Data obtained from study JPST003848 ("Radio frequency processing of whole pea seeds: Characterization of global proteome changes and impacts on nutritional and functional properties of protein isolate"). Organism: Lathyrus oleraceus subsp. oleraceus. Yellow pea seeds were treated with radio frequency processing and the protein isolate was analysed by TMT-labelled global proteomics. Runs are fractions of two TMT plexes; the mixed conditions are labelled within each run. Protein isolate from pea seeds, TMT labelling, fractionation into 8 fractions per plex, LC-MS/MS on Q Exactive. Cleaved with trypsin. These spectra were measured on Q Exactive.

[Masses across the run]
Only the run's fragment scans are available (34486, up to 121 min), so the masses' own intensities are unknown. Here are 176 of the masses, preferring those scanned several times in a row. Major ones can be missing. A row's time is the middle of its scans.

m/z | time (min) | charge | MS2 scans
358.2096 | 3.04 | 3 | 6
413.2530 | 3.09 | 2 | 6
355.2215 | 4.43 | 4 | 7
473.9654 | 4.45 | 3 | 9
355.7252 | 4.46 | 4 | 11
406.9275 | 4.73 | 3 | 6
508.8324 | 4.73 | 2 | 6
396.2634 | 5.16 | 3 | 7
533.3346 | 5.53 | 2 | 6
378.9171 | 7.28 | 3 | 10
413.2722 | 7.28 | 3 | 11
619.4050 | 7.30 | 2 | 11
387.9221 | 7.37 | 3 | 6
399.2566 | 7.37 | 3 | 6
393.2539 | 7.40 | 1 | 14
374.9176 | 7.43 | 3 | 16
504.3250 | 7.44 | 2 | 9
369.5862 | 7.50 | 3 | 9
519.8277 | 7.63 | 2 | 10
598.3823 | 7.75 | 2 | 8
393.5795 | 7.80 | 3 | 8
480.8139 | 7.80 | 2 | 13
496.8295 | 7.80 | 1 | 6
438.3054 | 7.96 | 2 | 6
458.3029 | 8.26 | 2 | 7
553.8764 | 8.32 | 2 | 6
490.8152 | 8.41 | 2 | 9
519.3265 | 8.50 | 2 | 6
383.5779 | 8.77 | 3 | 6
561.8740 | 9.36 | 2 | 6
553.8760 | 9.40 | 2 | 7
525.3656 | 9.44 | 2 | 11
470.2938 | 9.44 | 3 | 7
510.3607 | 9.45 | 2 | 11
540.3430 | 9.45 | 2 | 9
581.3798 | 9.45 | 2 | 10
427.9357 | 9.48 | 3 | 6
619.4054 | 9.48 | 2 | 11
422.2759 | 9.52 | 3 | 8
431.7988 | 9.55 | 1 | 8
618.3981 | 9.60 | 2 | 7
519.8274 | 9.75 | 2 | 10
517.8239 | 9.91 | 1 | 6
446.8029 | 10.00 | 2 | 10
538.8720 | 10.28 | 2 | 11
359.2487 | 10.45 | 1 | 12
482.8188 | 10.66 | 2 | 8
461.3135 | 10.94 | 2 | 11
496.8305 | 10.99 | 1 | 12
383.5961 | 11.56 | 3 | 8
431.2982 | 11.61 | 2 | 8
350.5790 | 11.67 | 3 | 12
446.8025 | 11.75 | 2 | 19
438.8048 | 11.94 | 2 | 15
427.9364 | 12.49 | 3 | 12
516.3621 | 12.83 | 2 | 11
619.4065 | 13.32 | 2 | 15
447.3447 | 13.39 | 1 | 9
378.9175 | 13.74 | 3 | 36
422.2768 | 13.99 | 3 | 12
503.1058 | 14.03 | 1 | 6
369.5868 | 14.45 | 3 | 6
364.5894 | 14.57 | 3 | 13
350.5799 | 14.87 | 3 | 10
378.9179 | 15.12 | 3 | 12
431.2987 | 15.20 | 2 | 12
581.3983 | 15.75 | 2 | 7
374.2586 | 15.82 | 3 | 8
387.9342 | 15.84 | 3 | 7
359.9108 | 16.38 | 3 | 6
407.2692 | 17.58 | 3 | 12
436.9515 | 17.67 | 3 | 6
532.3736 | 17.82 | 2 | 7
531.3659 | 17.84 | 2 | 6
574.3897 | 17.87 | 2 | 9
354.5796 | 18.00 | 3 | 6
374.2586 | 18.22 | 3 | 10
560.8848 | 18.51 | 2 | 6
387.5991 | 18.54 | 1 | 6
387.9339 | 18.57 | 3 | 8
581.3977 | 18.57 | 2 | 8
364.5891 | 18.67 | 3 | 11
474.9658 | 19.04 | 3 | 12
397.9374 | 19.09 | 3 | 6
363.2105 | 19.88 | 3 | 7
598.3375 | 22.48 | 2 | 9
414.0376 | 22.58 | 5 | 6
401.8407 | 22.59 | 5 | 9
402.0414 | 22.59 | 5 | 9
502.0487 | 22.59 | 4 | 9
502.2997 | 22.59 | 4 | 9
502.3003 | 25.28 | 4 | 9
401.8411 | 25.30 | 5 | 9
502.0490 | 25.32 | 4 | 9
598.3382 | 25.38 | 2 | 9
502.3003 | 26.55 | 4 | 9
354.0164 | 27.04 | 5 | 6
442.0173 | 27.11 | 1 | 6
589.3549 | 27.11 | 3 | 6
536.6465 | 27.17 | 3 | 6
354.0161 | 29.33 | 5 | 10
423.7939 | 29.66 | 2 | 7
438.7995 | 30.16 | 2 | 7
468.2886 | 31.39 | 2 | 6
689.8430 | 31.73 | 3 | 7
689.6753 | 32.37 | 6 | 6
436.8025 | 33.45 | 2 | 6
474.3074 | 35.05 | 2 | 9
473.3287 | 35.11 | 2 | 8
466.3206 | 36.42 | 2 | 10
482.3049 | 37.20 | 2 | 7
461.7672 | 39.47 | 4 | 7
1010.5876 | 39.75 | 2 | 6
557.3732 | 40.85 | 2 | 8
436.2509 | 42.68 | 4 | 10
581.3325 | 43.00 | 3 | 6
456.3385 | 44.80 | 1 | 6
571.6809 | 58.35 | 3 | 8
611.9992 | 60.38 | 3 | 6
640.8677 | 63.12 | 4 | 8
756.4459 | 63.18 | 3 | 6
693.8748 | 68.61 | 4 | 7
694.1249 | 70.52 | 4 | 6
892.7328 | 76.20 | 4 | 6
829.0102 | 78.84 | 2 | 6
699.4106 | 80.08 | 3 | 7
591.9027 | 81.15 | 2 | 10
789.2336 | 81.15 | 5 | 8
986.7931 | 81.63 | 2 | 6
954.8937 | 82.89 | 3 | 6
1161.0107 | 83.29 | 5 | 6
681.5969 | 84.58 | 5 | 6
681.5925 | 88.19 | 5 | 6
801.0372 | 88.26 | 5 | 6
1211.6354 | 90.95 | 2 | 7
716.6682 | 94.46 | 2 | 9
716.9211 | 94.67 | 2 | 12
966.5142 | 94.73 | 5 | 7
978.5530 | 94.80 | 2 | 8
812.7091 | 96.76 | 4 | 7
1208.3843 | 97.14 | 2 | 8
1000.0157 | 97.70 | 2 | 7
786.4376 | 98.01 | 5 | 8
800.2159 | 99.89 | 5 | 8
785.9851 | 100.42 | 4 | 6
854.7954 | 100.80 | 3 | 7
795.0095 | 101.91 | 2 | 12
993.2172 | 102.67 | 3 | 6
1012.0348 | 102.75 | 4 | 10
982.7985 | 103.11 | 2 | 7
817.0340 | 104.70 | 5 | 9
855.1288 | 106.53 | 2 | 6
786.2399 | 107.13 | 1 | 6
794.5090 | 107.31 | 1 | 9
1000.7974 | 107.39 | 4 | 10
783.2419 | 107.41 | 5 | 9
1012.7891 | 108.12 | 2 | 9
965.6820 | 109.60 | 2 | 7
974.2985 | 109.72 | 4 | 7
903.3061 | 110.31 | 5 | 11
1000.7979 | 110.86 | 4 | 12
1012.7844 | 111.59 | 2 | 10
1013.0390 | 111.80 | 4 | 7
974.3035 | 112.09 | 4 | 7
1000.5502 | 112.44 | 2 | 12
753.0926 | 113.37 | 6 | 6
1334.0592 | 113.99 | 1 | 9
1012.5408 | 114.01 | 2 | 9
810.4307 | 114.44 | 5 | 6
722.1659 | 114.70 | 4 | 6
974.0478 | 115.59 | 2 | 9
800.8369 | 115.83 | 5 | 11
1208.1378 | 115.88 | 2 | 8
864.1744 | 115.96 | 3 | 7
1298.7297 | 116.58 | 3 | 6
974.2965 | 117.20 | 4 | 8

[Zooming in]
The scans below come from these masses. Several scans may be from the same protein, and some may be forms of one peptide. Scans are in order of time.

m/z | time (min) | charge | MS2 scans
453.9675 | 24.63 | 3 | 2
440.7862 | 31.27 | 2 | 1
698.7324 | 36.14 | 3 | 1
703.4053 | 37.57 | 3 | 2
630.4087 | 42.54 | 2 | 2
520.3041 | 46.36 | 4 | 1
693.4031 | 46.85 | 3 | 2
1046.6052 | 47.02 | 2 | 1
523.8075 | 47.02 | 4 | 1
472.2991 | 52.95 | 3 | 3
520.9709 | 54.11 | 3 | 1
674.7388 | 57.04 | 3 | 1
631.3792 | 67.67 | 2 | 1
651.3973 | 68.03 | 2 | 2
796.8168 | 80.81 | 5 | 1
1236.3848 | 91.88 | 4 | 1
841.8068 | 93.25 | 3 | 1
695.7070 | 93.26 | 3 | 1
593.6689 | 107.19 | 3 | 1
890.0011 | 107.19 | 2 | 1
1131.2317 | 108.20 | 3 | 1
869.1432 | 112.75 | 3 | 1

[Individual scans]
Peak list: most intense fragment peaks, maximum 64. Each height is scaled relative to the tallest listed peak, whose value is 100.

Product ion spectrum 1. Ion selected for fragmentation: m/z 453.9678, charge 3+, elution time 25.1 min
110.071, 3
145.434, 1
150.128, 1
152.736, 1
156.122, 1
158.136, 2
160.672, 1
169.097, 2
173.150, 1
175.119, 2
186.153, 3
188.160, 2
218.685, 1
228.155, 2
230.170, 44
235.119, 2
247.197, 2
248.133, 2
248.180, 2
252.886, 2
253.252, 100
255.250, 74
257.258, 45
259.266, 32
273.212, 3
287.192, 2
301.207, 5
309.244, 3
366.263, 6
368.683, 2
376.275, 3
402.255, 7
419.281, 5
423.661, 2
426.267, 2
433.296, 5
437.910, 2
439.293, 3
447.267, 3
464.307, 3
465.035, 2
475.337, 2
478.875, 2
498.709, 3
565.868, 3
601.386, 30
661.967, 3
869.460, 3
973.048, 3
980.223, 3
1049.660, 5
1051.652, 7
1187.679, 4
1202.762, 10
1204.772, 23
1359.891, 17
Fragment annotation: 230.170 [tag ion], 273.212 [a1], 301.207 [b1], 376.275 [y1], 402.255 [b2], 433.296 [y2], 464.307 [b5(2+)], 601.386 [y4], 1359.891 [precursor]
Ranking:
1. (+229.16)-ATK(+229.16)PAGK(+229.16) | 75%

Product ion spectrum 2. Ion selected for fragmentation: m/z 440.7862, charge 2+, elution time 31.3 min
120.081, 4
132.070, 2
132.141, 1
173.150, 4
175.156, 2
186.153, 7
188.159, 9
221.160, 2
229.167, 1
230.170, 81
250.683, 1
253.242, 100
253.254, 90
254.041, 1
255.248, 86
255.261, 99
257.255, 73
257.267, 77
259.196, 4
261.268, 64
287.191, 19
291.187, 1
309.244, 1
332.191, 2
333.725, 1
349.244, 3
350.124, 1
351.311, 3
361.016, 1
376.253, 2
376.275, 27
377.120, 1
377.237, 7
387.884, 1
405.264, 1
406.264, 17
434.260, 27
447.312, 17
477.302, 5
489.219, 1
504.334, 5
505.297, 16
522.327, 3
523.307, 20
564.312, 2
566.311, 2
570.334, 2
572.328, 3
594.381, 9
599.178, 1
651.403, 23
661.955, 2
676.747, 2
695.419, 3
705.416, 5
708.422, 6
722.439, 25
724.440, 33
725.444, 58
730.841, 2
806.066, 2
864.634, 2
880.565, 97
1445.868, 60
Fragment annotation: no assignments
Ranking: not identified

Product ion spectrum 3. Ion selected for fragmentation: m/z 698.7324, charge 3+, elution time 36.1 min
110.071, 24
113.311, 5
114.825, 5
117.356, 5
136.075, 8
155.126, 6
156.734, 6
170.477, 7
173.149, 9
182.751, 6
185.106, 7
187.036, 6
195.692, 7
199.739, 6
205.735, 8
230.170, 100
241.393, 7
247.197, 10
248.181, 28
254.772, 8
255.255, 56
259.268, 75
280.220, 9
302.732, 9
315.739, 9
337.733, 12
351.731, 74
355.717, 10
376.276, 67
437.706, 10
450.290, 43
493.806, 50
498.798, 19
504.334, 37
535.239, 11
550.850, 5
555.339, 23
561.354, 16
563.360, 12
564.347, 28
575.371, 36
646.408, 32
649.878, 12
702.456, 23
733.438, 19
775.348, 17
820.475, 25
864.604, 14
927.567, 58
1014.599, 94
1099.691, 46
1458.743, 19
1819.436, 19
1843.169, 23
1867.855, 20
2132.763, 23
Fragment annotation: 230.170 [tag ion], 351.731 [b2(2+)], 376.276 [y1], 498.798 [b6-H2O(2+)], 504.334 [y2], 555.339 [b7-H2O(2+)], 564.347 [b7(2+)], 575.371 [y3], 646.408 [y4], 702.456 [b2], 733.438 [y5], 820.475 [y6], 927.567 [b5], 1014.599 [b6]
Ranking:
1. (+229.16)-K(+229.16)DGPASLM(+15.99)SSAAQK(+229.16) | 99%

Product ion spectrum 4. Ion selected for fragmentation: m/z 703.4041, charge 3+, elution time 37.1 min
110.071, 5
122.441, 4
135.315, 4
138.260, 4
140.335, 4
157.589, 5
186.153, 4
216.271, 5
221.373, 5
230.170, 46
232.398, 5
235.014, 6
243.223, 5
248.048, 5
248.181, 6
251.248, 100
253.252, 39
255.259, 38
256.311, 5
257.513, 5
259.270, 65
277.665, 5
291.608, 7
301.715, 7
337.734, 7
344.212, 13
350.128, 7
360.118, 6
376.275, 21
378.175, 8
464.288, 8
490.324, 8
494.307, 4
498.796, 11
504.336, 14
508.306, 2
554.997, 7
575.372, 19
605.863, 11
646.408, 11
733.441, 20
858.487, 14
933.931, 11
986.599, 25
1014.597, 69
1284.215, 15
Fragment annotation: 230.170 [tag ion], 376.275 [y1], 464.288 [b5(2+)], 498.796 [b6-H2O(2+)], 504.336 [y2], 575.372 [y3], 646.408 [y4], 733.441 [y5], 986.599 [a6], 1014.597 [b6]
Ranking:
1. (+229.16)-K(+229.16)DGPASLM(+15.99)TSAAQK(+229.16) | 99%

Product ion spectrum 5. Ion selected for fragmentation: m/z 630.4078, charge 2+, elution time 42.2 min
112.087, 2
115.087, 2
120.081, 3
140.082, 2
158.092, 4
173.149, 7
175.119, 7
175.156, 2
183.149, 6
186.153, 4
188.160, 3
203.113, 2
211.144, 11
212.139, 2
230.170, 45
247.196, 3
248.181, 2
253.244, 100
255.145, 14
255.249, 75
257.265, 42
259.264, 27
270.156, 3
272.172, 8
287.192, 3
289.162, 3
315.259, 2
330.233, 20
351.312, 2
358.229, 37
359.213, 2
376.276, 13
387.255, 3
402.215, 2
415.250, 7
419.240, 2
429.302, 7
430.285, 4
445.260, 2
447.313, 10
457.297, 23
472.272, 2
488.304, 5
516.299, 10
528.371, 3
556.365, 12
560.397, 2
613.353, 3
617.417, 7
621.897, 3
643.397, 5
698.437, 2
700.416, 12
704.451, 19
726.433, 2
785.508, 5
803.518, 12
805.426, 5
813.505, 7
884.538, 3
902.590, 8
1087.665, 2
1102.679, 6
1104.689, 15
Fragment annotation: 230.170 [tag ion], 330.233 [a1], 358.229 [b1], 376.276 [y1], 429.302 [a2], 430.285 [y2-NH3], 447.313 [y2], 457.297 [b2], 528.371 [a3], 556.365 [b3], 560.397 [y3], 617.417 [y4], 621.897 [precursor-NH3(2+)], 643.397 [b4], 700.416 [b5], 704.451 [y5], 785.508 [y6-H2O], 803.518 [y6], 813.505 [b6], 884.538 [b7], 902.590 [y7]
Ranking:
1. (+229.16)-QVVSGLAK(+229.16) | 99%

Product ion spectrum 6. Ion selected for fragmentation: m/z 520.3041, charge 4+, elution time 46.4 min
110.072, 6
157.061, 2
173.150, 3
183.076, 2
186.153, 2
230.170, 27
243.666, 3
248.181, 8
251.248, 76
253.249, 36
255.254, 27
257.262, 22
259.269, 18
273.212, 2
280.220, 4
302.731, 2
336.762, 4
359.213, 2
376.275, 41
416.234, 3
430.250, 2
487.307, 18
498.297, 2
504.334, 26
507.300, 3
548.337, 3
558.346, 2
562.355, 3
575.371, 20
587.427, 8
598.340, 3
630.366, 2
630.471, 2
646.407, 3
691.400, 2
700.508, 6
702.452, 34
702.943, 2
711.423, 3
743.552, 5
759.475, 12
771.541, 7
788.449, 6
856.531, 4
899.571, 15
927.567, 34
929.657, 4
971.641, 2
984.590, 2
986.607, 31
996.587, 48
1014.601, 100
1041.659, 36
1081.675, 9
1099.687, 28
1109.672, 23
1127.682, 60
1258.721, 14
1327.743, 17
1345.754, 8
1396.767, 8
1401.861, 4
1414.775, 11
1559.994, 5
Against scan 3, the neutral mass is about 15.99 Da lighter. Recurring here: that scan's b2, b5, b6, y1, y2, y3 and y4.
Fragment annotation: 230.170 [tag ion], 376.275 [y1], 487.307 [y2-NH3], 504.334 [y2], 558.346 [y3-NH3], 575.371 [y3], 587.427 [b1], 646.407 [y4], 702.452 [b2], 759.475 [b3], 856.531 [b4], 899.571 [a5], 927.567 [b5], 986.607 [a6], 996.587 [b6-H2O], 1014.601 [b6], 1099.687 [a7], 1109.672 [b7-H2O], 1127.682 [b7], 1258.721 [b8], 1327.743 [b9-H2O], 1345.754 [b9], 1414.775 [b10-H2O]
Ranking:
1. (+229.16)-K(+229.16)DGPASLMSSAAQK(+229.16) | 99%

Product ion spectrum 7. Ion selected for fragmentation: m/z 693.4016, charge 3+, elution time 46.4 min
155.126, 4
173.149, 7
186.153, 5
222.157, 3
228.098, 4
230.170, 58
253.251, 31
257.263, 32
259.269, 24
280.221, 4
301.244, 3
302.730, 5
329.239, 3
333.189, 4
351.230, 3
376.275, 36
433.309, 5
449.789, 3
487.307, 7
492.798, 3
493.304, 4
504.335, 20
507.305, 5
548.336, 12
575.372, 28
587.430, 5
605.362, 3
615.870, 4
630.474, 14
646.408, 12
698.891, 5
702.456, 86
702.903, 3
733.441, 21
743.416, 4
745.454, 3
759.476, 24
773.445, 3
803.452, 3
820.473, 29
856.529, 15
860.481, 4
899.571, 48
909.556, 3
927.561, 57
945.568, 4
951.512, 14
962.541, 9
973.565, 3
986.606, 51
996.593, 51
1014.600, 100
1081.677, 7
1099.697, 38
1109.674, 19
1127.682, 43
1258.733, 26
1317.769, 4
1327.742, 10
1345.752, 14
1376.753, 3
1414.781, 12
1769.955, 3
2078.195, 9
Same neutral mass as scan 6, in a different charge state and at about the same time. The peaks in common include scan 6's b6, b7, b8, b9, y1, y2, y3 and y4.
Fragment annotation: 230.170 [tag ion], 376.275 [y1], 487.307 [y2-NH3], 504.335 [y2], 575.372 [y3], 587.430 [b1], 646.408 [y4], 702.456 [b2], 733.441 [y5], 743.416 [b11-H2O(2+)], 759.476 [b3], 803.452 [y6-NH3], 820.473 [y6], 856.529 [b4], 899.571 [a5], 909.556 [b5-H2O], 927.561 [b5], 951.512 [y7], 986.606 [a6], 996.593 [b6-H2O], 1014.600 [b6], 1109.674 [b7-H2O], 1127.682 [b7], 1258.733 [b8], 1317.769 [a9], 1327.742 [b9-H2O], 1345.752 [b9], 1376.753 [y12], 1414.781 [b10-H2O], 2078.195 [precursor]
Ranking:
1. (+229.16)-K(+229.16)DGPASLMSSAAQK(+229.16) | 99%

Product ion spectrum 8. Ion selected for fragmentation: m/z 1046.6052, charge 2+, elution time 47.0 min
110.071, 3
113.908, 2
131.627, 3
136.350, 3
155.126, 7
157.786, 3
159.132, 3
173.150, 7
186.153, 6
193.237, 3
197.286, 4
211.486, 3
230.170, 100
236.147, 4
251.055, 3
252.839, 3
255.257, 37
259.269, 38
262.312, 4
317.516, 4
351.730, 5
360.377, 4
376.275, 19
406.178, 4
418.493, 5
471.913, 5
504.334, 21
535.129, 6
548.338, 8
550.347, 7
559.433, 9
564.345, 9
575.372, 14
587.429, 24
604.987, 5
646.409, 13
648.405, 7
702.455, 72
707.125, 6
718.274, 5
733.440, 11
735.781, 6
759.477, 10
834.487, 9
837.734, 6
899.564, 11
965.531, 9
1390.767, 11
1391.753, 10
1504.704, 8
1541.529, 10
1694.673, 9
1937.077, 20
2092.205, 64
Compared with scan 4, the neutral mass is about 15.99 Da lighter. Recurring here: scan 4's y1, y2, y3, y4 and y5.
Fragment annotation: 230.170 [tag ion], 376.275 [y1], 504.334 [y2], 559.433 [a1], 564.345 [b7(2+)], 575.372 [y3], 587.429 [b1], 646.409 [y4], 702.455 [b2], 733.440 [y5], 759.477 [b3], 834.487 [y6], 965.531 [y7], 1390.767 [y12], 2092.205 [precursor]
Ranking:
1. (+229.16)-K(+229.16)DGPASLMTSAAQK(+229.16) | 99%

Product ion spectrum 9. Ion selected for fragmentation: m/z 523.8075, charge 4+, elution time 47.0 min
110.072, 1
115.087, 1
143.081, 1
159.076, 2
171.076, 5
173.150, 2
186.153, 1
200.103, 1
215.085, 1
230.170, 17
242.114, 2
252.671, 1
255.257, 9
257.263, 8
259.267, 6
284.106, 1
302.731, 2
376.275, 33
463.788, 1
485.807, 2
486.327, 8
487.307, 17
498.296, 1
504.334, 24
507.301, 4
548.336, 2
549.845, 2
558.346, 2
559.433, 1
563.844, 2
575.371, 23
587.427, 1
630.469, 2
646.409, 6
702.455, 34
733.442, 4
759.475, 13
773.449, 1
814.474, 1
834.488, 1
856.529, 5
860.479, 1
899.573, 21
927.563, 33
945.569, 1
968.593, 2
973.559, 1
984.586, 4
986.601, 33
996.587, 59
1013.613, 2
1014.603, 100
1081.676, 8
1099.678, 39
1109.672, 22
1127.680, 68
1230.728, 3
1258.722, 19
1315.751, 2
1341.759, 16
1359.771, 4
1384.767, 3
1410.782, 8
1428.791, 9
Same neutral mass as scan 8, in a different charge state and at about the same time. Shared peaks include that scan's b2, b3, y1, y2, y3, y4, y5 and y6.
Fragment annotation: 115.087 [internal-AA-CO], 143.081 [internal-AA], 159.076 [internal-AS], 200.103 [internal-AQ], 230.170 [tag ion], 252.671 [y2(2+)], 376.275 [y1], 486.327 [y2-H2O], 487.307 [y2-NH3], 504.334 [y2], 558.346 [y3-NH3], 559.433 [a1], 575.371 [y3], 587.427 [b1], 646.409 [y4], 702.455 [b2], 733.442 [y5], 759.475 [b3], 834.488 [y6], 856.529 [b4], 899.573 [a5], 927.563 [b5], 986.601 [a6], 996.587 [b6-H2O], 1014.603 [b6], 1109.672 [b7-H2O], 1127.680 [b7], 1230.728 [a8], 1258.722 [b8], 1341.759 [b9-H2O], 1359.771 [b9], 1428.791 [b10-H2O]
Ranking:
1. (+229.16)-K(+229.16)DGPASLMTSAAQK(+229.16) | 99%

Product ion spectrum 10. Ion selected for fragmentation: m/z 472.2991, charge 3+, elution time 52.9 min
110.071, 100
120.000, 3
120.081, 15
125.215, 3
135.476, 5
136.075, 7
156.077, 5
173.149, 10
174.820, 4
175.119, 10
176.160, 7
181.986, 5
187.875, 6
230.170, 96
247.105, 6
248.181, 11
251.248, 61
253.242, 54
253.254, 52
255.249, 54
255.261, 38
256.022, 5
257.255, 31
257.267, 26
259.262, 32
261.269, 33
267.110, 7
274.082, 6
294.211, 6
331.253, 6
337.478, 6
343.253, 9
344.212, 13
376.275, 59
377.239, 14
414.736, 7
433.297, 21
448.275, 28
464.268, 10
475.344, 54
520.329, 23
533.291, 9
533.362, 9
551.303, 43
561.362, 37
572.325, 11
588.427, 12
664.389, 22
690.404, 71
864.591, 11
Fragment annotation: 110.071 [immonium H], 120.081 [immonium F], 230.170 [tag ion], 376.275 [y1], 377.239 [b1], 448.275 [b2], 475.344 [y2], 533.362 [a3], 561.362 [b3], 588.427 [y3], 690.404 [b4]
Ranking:
1. (+229.16)-FALEHIVK(+229.16) | 99%

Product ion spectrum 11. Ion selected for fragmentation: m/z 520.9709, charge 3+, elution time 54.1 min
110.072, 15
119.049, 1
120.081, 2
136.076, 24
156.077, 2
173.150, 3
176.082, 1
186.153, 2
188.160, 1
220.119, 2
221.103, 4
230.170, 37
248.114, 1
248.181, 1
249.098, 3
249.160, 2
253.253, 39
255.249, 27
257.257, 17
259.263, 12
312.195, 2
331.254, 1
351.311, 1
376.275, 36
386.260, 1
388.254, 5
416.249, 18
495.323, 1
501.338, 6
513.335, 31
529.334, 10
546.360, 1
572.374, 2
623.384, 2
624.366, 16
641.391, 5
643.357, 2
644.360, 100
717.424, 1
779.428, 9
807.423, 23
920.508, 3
Fragment annotation: 110.072 [immonium H], 136.076 [immonium Y], 230.170 [tag ion], 376.275 [y1], 388.254 [a1], 416.249 [b1], 495.323 [y2-H2O], 501.338 [a2], 513.335 [y2], 529.334 [b2], 623.384 [y3-H2O], 624.366 [y3-NH3], 641.391 [y3], 644.360 [b3], 779.428 [a4], 807.423 [b4], 920.508 [b5]
Ranking:
1. (+229.16)-WIDYIQHK(+229.16) | 99%

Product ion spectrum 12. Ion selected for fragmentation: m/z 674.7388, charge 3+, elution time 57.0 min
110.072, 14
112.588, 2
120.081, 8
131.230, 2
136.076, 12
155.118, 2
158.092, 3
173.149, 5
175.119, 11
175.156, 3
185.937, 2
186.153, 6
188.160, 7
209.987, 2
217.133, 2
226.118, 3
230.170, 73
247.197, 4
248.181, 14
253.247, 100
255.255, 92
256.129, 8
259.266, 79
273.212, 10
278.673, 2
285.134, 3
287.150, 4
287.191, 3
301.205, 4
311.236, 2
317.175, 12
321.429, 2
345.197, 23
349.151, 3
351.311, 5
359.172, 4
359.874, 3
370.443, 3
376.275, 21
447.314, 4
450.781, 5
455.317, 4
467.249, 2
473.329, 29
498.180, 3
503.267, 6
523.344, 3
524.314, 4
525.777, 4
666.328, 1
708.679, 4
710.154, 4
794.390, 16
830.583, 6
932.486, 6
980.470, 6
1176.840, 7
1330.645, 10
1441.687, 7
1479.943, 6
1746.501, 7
Fragment annotation: 136.076 [immonium Y], 230.170 [tag ion], 345.197 [b1], 376.275 [y1], 455.317 [y2-H2O], 473.329 [y2], 503.267 [b3], 666.328 [b4], 794.390 [b5], 830.583 [y3], 980.470 [b6]
Ranking:
1. (+229.16)-N(+0.98)GTYQWIVK(+229.16)PK(+229.16) | 99%

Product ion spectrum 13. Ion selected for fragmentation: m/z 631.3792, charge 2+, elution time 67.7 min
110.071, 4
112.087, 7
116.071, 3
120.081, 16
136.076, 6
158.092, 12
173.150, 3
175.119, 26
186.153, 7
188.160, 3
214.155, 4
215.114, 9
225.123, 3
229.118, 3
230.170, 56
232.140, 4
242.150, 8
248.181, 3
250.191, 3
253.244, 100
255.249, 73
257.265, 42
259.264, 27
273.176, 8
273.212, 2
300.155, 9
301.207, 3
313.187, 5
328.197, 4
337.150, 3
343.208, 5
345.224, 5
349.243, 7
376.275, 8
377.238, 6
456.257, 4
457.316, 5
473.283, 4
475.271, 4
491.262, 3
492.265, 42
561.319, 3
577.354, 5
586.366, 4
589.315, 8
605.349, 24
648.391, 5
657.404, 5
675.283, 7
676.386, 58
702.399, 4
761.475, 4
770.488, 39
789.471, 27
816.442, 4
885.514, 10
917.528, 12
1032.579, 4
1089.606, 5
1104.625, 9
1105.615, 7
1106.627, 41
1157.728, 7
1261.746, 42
Fragment annotation: 112.087 [immonium R-NH3], 120.081 [immonium F], 158.092 [y1-NH3], 175.119 [y1], 215.114 [y2-NH3], 230.170 [tag ion], 232.140 [y2], 300.155 [internal-DLA], 313.187 [internal-AIQ], 328.197 [y3-NH3], 345.224 [y3], 349.243 [a1], 377.238 [b1], 456.257 [y4-NH3], 473.283 [y4], 492.265 [b2], 577.354 [a3], 586.366 [y5], 605.349 [b3], 648.391 [a4], 657.404 [y6], 676.386 [b4], 761.475 [a5], 770.488 [y7], 789.471 [b5], 885.514 [y8], 917.528 [b6], 1261.746 [precursor]
Ranking:
1. (+229.16)-FDLAIQLGR | 99%

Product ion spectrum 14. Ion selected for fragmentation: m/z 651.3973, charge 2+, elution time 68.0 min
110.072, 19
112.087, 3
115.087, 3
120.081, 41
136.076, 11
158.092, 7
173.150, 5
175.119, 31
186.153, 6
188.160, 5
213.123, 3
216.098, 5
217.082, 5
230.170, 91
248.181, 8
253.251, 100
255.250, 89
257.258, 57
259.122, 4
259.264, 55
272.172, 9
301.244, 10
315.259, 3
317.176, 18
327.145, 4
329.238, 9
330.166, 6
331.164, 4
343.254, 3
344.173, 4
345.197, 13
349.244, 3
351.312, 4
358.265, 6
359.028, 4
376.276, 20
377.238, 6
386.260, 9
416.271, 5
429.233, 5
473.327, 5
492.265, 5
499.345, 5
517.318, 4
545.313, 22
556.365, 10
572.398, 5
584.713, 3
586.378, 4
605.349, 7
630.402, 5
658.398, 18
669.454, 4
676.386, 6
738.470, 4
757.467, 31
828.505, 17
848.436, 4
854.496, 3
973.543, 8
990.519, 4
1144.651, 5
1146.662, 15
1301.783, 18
Fragment annotation: 112.087 [immonium R-NH3], 158.092 [y1-NH3], 175.119 [y1], 230.170 [tag ion], 301.244 [a1], 329.238 [b1], 344.173 [y2-NH3], 416.271 [b2], 517.318 [a3], 545.313 [b3], 630.402 [a4], 658.398 [b4], 757.467 [b5], 828.505 [b6], 973.543 [y8], 1301.783 [precursor]
Ranking:
1. (+229.16)-VSEIVAIWR | 99%

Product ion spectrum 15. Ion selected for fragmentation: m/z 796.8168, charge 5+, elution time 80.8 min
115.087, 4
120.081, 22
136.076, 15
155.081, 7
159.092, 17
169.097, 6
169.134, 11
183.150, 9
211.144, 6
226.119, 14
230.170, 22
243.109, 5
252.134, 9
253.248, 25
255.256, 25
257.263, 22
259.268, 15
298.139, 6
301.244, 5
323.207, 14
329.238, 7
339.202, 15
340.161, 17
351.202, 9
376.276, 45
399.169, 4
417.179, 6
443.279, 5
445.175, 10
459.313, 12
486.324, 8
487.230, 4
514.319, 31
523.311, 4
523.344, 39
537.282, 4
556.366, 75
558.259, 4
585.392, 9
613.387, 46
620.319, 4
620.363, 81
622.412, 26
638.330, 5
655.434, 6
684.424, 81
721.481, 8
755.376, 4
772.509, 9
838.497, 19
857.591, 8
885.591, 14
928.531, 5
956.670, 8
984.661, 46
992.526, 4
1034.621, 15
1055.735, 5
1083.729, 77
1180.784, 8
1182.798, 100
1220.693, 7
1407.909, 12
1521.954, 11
Fragment annotation: no assignments
Ranking: unassigned

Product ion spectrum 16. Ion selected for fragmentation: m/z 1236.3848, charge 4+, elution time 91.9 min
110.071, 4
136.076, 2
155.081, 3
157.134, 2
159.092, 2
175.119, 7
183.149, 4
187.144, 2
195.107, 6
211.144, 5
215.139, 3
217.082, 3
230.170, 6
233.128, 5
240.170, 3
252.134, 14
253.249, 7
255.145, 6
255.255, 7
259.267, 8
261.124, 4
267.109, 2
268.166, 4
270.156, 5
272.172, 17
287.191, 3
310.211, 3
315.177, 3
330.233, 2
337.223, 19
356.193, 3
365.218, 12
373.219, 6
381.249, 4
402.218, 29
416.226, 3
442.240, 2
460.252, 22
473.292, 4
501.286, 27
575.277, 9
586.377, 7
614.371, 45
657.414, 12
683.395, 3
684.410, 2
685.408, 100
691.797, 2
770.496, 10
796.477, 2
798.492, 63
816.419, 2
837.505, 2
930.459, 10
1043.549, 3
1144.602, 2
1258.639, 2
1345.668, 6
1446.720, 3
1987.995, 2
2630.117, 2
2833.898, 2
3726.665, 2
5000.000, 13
Fragment annotation: 136.076 [immonium Y], 159.092 [immonium W], 175.119 [y1], 230.170 [tag ion], 416.226 [y4], 614.371 [y6]
Ranking:
1. (+229.16)-DENLFLN(+0.98)WPLM(+15.99)SSIIVYSIFSLYNVAYQEVFSLWVVSPGR | 10%
2. (+229.16)-DENLFLNWPLM(+15.99)SSIIVYSIFSLYN(+0.98)VAYQEVFSLWVVSPGR | 10%
3. (+229.16)-DEN(+0.98)LFLNWPLM(+15.99)SSIIVYSIFSLYNVAYQEVFSLWVVSPGR | 5%

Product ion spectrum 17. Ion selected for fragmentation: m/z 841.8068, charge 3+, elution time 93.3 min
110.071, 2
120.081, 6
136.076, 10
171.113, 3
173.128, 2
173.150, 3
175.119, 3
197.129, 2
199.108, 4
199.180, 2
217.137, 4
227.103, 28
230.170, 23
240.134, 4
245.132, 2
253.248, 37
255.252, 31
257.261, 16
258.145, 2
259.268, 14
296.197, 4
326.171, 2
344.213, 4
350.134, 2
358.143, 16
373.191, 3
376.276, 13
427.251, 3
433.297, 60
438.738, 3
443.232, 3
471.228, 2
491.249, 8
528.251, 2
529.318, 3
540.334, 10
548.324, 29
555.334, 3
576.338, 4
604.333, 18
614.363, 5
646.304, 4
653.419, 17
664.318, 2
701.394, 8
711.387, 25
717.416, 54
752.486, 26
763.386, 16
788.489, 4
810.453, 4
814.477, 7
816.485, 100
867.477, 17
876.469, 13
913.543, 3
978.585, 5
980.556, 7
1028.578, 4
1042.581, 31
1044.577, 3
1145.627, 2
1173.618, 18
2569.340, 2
Fragment annotation: 136.076 [immonium Y], 171.113 [internal-IG], 197.129 [internal-VP], 199.108 [internal-PE-CO], 217.137 [internal-MI-CO], 227.103 [internal-PE], 230.170 [tag ion], 240.134 [internal-IGS-H2O], 245.132 [internal-MI], 258.145 [internal-IGS], 326.171 [internal-VPE], 344.213 [b1], 358.143 [internal-PEM], 376.276 [y1], 427.251 [b2-CH4SO], 433.297 [y2], 471.228 [internal-PEMI], 491.249 [b2], 528.251 [internal-PEMIG], 540.334 [b3-CH4SO], 548.324 [y3], 576.338 [a3], 604.333 [b3], 653.419 [b4-CH4SO], 711.387 [y4], 717.416 [b4], 752.486 [b5-CH4SO], 788.489 [a5], 810.453 [y5], 816.485 [b5], 867.477 [y6], 913.543 [b6], 978.585 [b7-CH4SO], 980.556 [y7], 1042.581 [b7], 1145.627 [a8], 1173.618 [b8]
Ranking:
1. (+229.16)-NM(+15.99)IIVPEMIGSIIGVYN(+0.98)GK(+229.16) | 99%

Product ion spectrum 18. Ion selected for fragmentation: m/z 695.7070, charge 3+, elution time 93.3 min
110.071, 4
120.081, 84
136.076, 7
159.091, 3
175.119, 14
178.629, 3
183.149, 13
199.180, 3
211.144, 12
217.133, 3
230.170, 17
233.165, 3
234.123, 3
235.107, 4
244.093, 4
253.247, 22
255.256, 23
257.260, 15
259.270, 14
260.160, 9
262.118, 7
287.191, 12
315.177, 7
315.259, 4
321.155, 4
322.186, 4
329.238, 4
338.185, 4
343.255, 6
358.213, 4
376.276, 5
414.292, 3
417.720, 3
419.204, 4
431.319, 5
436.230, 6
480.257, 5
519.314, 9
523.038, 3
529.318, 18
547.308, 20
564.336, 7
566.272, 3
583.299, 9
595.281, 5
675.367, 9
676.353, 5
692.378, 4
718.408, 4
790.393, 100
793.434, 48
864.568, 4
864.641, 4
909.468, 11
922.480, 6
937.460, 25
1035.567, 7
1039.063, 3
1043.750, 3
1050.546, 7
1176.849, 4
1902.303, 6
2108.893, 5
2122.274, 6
Fragment annotation: 120.081 [immonium F], 136.076 [immonium Y], 175.119 [y1], 183.149 [internal-PL-CO], 211.144 [internal-PL], 230.170 [tag ion], 234.123 [internal-FN-CO], 244.093 [internal-QD], 262.118 [internal-FN], 287.191 [b1], 322.186 [y2], 358.213 [internal-PLF], 419.204 [y3-NH3], 436.230 [y3], 519.314 [a3], 547.308 [b3], 566.272 [y4-NH3], 583.299 [y4], 675.367 [b4], 790.393 [b5], 793.434 [y6], 909.468 [a6], 922.480 [y7], 937.460 [b6], 1035.567 [y8], 1050.546 [b7]
Ranking:
1. (+229.16)-GPYQDFLLEPLFNFR | 99%

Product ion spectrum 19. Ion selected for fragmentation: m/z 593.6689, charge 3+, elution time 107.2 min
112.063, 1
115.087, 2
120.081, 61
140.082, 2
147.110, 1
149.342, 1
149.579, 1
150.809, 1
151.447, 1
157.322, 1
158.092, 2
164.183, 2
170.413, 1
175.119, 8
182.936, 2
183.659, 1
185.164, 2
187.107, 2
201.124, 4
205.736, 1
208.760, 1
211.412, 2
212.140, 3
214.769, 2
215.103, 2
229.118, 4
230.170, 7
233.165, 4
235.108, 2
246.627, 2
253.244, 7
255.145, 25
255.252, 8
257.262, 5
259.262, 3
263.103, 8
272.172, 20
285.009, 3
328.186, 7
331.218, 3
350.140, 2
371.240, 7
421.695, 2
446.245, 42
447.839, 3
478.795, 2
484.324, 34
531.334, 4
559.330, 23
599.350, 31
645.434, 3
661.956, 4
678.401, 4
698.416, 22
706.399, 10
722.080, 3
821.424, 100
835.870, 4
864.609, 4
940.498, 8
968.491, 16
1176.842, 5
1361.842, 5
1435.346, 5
Fragment annotation: 120.081 [immonium F], 158.092 [y1-NH3], 175.119 [y1], 187.107 [internal-VD-CO], 201.124 [internal-DI-CO], 215.103 [internal-VD], 229.118 [internal-DI], 230.170 [tag ion], 235.108 [internal-FD-CO], 255.145 [y2-NH3], 263.103 [internal-FD], 272.172 [y2], 328.186 [internal-LVD], 331.218 [b1], 371.240 [y3], 446.245 [b2], 484.324 [y4], 531.334 [a3], 559.330 [b3], 599.350 [y5], 678.401 [a4], 698.416 [y6], 706.399 [b4], 821.424 [b5], 940.498 [a6], 968.491 [b6]
Ranking:
1. (+229.16)-TDIFDFLVDIVPR | 99%

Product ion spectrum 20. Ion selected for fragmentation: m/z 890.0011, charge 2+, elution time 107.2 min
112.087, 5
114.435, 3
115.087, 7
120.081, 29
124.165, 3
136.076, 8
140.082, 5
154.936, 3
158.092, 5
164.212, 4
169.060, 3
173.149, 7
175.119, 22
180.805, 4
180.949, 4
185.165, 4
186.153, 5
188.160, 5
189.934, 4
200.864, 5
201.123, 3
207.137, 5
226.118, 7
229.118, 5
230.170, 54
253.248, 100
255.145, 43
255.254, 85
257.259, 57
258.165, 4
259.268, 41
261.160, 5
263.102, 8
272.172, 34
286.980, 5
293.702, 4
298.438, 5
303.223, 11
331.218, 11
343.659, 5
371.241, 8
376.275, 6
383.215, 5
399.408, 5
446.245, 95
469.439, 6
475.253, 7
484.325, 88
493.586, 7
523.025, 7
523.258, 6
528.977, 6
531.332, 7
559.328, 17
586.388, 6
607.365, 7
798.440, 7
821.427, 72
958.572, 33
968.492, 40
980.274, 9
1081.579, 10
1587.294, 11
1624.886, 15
The same neutral mass as scan 19, at another charge and at about the same time. Recurring here: that scan's b2, b3, b5, b6, y1, y2, y3 and y4.
Fragment annotation: 112.087 [immonium R-NH3], 120.081 [immonium F], 158.092 [y1-NH3], 175.119 [y1], 201.123 [internal-DI-CO], 229.118 [internal-DI], 230.170 [tag ion], 255.145 [y2-NH3], 261.160 [internal-IF], 263.102 [internal-FD], 272.172 [y2], 303.223 [a1], 331.218 [b1], 371.241 [y3], 446.245 [b2], 475.253 [internal-DFLV], 484.325 [y4], 523.258 [internal-IFDF], 531.332 [a3], 559.328 [b3], 821.427 [b5], 958.572 [y8], 968.492 [b6], 1081.579 [b7]
Ranking:
1. (+229.16)-TDIFDFLVDIVPR | 99%

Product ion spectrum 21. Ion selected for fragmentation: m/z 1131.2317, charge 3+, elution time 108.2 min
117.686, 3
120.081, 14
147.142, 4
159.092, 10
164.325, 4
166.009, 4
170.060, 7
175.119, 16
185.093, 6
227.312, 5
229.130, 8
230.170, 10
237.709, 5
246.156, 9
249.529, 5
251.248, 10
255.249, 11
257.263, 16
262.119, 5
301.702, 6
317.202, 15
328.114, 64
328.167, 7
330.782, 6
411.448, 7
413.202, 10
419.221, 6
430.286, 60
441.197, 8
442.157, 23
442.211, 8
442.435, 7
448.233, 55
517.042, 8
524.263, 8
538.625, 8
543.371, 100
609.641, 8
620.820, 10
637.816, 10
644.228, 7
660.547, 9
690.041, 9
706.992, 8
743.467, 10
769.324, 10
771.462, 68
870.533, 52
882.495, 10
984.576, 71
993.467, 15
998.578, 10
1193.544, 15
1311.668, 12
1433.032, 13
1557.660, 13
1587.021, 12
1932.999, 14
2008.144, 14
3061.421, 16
Fragment annotation: 120.081 [immonium F], 159.092 [immonium W], 175.119 [y1], 229.130 [y2-NH3], 230.170 [tag ion], 246.156 [y2], 262.119 [internal-FGG], 317.202 [b1], 328.114 [internal-PDD], 328.167 [internal-PMV], 430.286 [b2], 441.197 [internal-PDDI], 442.157 [internal-NPDD], 442.211 [internal-PMVN], 448.233 [y4], 543.371 [b3], 743.467 [a5], 771.462 [b5], 870.533 [b6], 984.576 [b7], 1193.544 [y11]
Ranking:
1. (+229.16)-SLLPMVNPDDIVFGGWDISNMNLADAMAR | 90%

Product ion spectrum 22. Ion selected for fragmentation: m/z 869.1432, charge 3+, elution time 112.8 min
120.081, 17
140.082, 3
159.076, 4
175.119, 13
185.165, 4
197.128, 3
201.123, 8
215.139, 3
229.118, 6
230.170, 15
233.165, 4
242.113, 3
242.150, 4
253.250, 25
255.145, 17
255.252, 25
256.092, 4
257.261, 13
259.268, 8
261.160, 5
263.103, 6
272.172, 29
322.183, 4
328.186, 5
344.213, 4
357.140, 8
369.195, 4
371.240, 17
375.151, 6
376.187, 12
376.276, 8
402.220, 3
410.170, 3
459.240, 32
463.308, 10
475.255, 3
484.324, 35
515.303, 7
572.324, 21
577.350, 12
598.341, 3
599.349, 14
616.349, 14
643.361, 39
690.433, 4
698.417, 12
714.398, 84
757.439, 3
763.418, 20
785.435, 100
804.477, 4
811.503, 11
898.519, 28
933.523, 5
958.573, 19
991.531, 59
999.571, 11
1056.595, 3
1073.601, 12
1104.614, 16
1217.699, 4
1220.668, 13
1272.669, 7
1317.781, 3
Against scan 20, the neutral mass is about 826.42 Da heavier. Recurring here: scan 20's y1, y2, y3, y4 and y8. Shifted by that mass: that scan's b2 to 1272.669 (b11 here).
Fragment annotation: 120.081 [immonium F], 159.076 [internal-TG], 175.119 [y1], 197.128 [internal-VP], 201.123 [internal-DI-CO], 215.139 [internal-IT], 229.118 [internal-DI], 230.170 [tag ion], 233.165 [internal-IF-CO], 255.145 [y2-NH3], 261.160 [internal-IF], 263.103 [internal-FD], 272.172 [y2], 328.186 [internal-LVD], 344.213 [b1], 371.240 [y3], 375.151 [internal-TGTD], 376.187 [internal-DIF], 410.170 [internal-FDF], 459.240 [b2], 475.255 [internal-DFLV], 484.324 [y4], 572.324 [b3], 599.349 [y5], 643.361 [b4], 698.417 [y6], 714.398 [b5], 757.439 [a6], 785.435 [b6], 811.503 [y7], 898.519 [b7], 958.573 [y8], 999.571 [b8], 1056.595 [b9], 1073.601 [y9], 1220.668 [y10], 1272.669 [b11]
Ranking:
1. (+229.16)-NDIAAAITGTDIFDFLVDIVPR | 99%
Looks chimeric with: (+229.16)-DGLTFLDLIVIQIENLNSK(+229.16) (3+, m/z 868.51): 376.276 [y1], 402.220 [b2], 463.308 [y2], 515.303 [b3], 577.350 [y3], 616.349 [b4], 690.433 [y4], 763.418 [b5], 804.477 [y5], 933.523 [y6], 991.531 [b7], 1104.614 [b8], 1217.699 [b9]

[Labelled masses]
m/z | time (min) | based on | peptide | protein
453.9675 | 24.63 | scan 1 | (+229.16)-ATK(+229.16)PAGK(+229.16) (uncertain) | tRNA-binding domain-containing protein (A0A9D4WPD3), if the peptide is right
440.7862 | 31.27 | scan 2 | unknown | -
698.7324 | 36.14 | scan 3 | (+229.16)-K(+229.16)DGPASLM(+15.99)SSAAQK(+229.16) | a variant or close relative of SMP domain-containing protein (A0A9D4X143)
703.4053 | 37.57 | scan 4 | (+229.16)-K(+229.16)DGPASLM(+15.99)TSAAQK(+229.16) | SMP domain-containing protein (A0A9D4X143)
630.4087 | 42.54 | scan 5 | (+229.16)-QVVSGLAK(+229.16) | tRNA-binding domain-containing protein (A0A9D4WPD3)
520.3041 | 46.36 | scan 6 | (+229.16)-K(+229.16)DGPASLMSSAAQK(+229.16) | a variant or close relative of SMP domain-containing protein (A0A9D4X143)
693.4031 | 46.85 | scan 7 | (+229.16)-K(+229.16)DGPASLMSSAAQK(+229.16) | a variant or close relative of SMP domain-containing protein (A0A9D4X143)
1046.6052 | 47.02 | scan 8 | (+229.16)-K(+229.16)DGPASLMTSAAQK(+229.16) | SMP domain-containing protein (A0A9D4X143)
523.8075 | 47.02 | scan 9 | (+229.16)-K(+229.16)DGPASLMTSAAQK(+229.16) | SMP domain-containing protein (A0A9D4X143)
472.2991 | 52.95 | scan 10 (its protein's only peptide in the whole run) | (+229.16)-FALEHIVK(+229.16) | Regulatory-associated protein of TOR 1 (A0A9D4XYF4) (rests on one peptide)
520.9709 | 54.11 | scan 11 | (+229.16)-WIDYIQHK(+229.16) | tRNA-binding domain-containing protein (A0A9D4WPD3)
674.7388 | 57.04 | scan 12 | (+229.16)-N(+0.98)GTYQWIVK(+229.16)PK(+229.16) | inositol-3-phosphate synthase (A0A9D4WQZ3)
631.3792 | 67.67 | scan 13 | (+229.16)-FDLAIQLGR | Coatomer subunit beta' (A0A9D5A0B0)
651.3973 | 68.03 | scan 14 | (+229.16)-VSEIVAIWR | Coatomer subunit beta' (A0A9D5A0B0)
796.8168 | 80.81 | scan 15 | unknown | -
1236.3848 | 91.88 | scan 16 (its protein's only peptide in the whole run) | (+229.16)-DENLFLN(+0.98)WPLM(+15.99)SSIIVYSIFSLYNVAYQEVFSLWVVSPGR (only a guess) | Glutathione peroxidase (A0A9D5AFL5), if the peptide is right (rests on one peptide)
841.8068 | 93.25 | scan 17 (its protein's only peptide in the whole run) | (+229.16)-NM(+15.99)IIVPEMIGSIIGVYN(+0.98)GK(+229.16) | 40S ribosomal protein S15-4 (A0A9D4W5F4) (rests on one peptide)
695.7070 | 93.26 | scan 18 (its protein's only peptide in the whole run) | (+229.16)-GPYQDFLLEPLFNFR | Uncharacterized protein (A0A9D4ZYH8) (rests on one peptide)
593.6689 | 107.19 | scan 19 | (+229.16)-TDIFDFLVDIVPR | Nuclear transcription factor Y subunit C-3 (A0A9D4WAJ6)
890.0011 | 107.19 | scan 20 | (+229.16)-TDIFDFLVDIVPR | Nuclear transcription factor Y subunit C-3 (A0A9D4WAJ6)
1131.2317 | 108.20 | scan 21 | (+229.16)-SLLPMVNPDDIVFGGWDISNMNLADAMAR | inositol-3-phosphate synthase (A0A9D4WQZ3)
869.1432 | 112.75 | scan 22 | (+229.16)-NDIAAAITGTDIFDFLVDIVPR | Nuclear transcription factor Y subunit C-3 (A0A9D4WAJ6)

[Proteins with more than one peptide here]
- Scans 3, 4, 6, 7, 8 and 9: 2 peptides of SMP domain-containing protein (KIW84_056656, A0A9D4X143) or of its close relatives.
- Scans 5 and 11: 2 peptides of tRNA-binding domain-containing protein (KIW84_052162, A0A9D4WPD3). These scans cover residues 129-136 and 279-286 of its 403 residues. Scan 1 may belong here too.
- Scans 12 and 21: 2 peptides of inositol-3-phosphate synthase (KIW84_052674, A0A9D4WQZ3). These scans cover residues 37-47 and 127-155 of its 510 residues.
- Scans 13 and 14: 2 peptides of Coatomer subunit beta' (KIW84_077122, A0A9D5A0B0). These scans cover residues 646-654 and 767-775 of its 920 residues.
- Scans 19, 20 and 22: 2 peptides of Nuclear transcription factor Y subunit C-3 (KIW84_064034, A0A9D4WAJ6). These scans cover residues 218-239 of its 316 residues.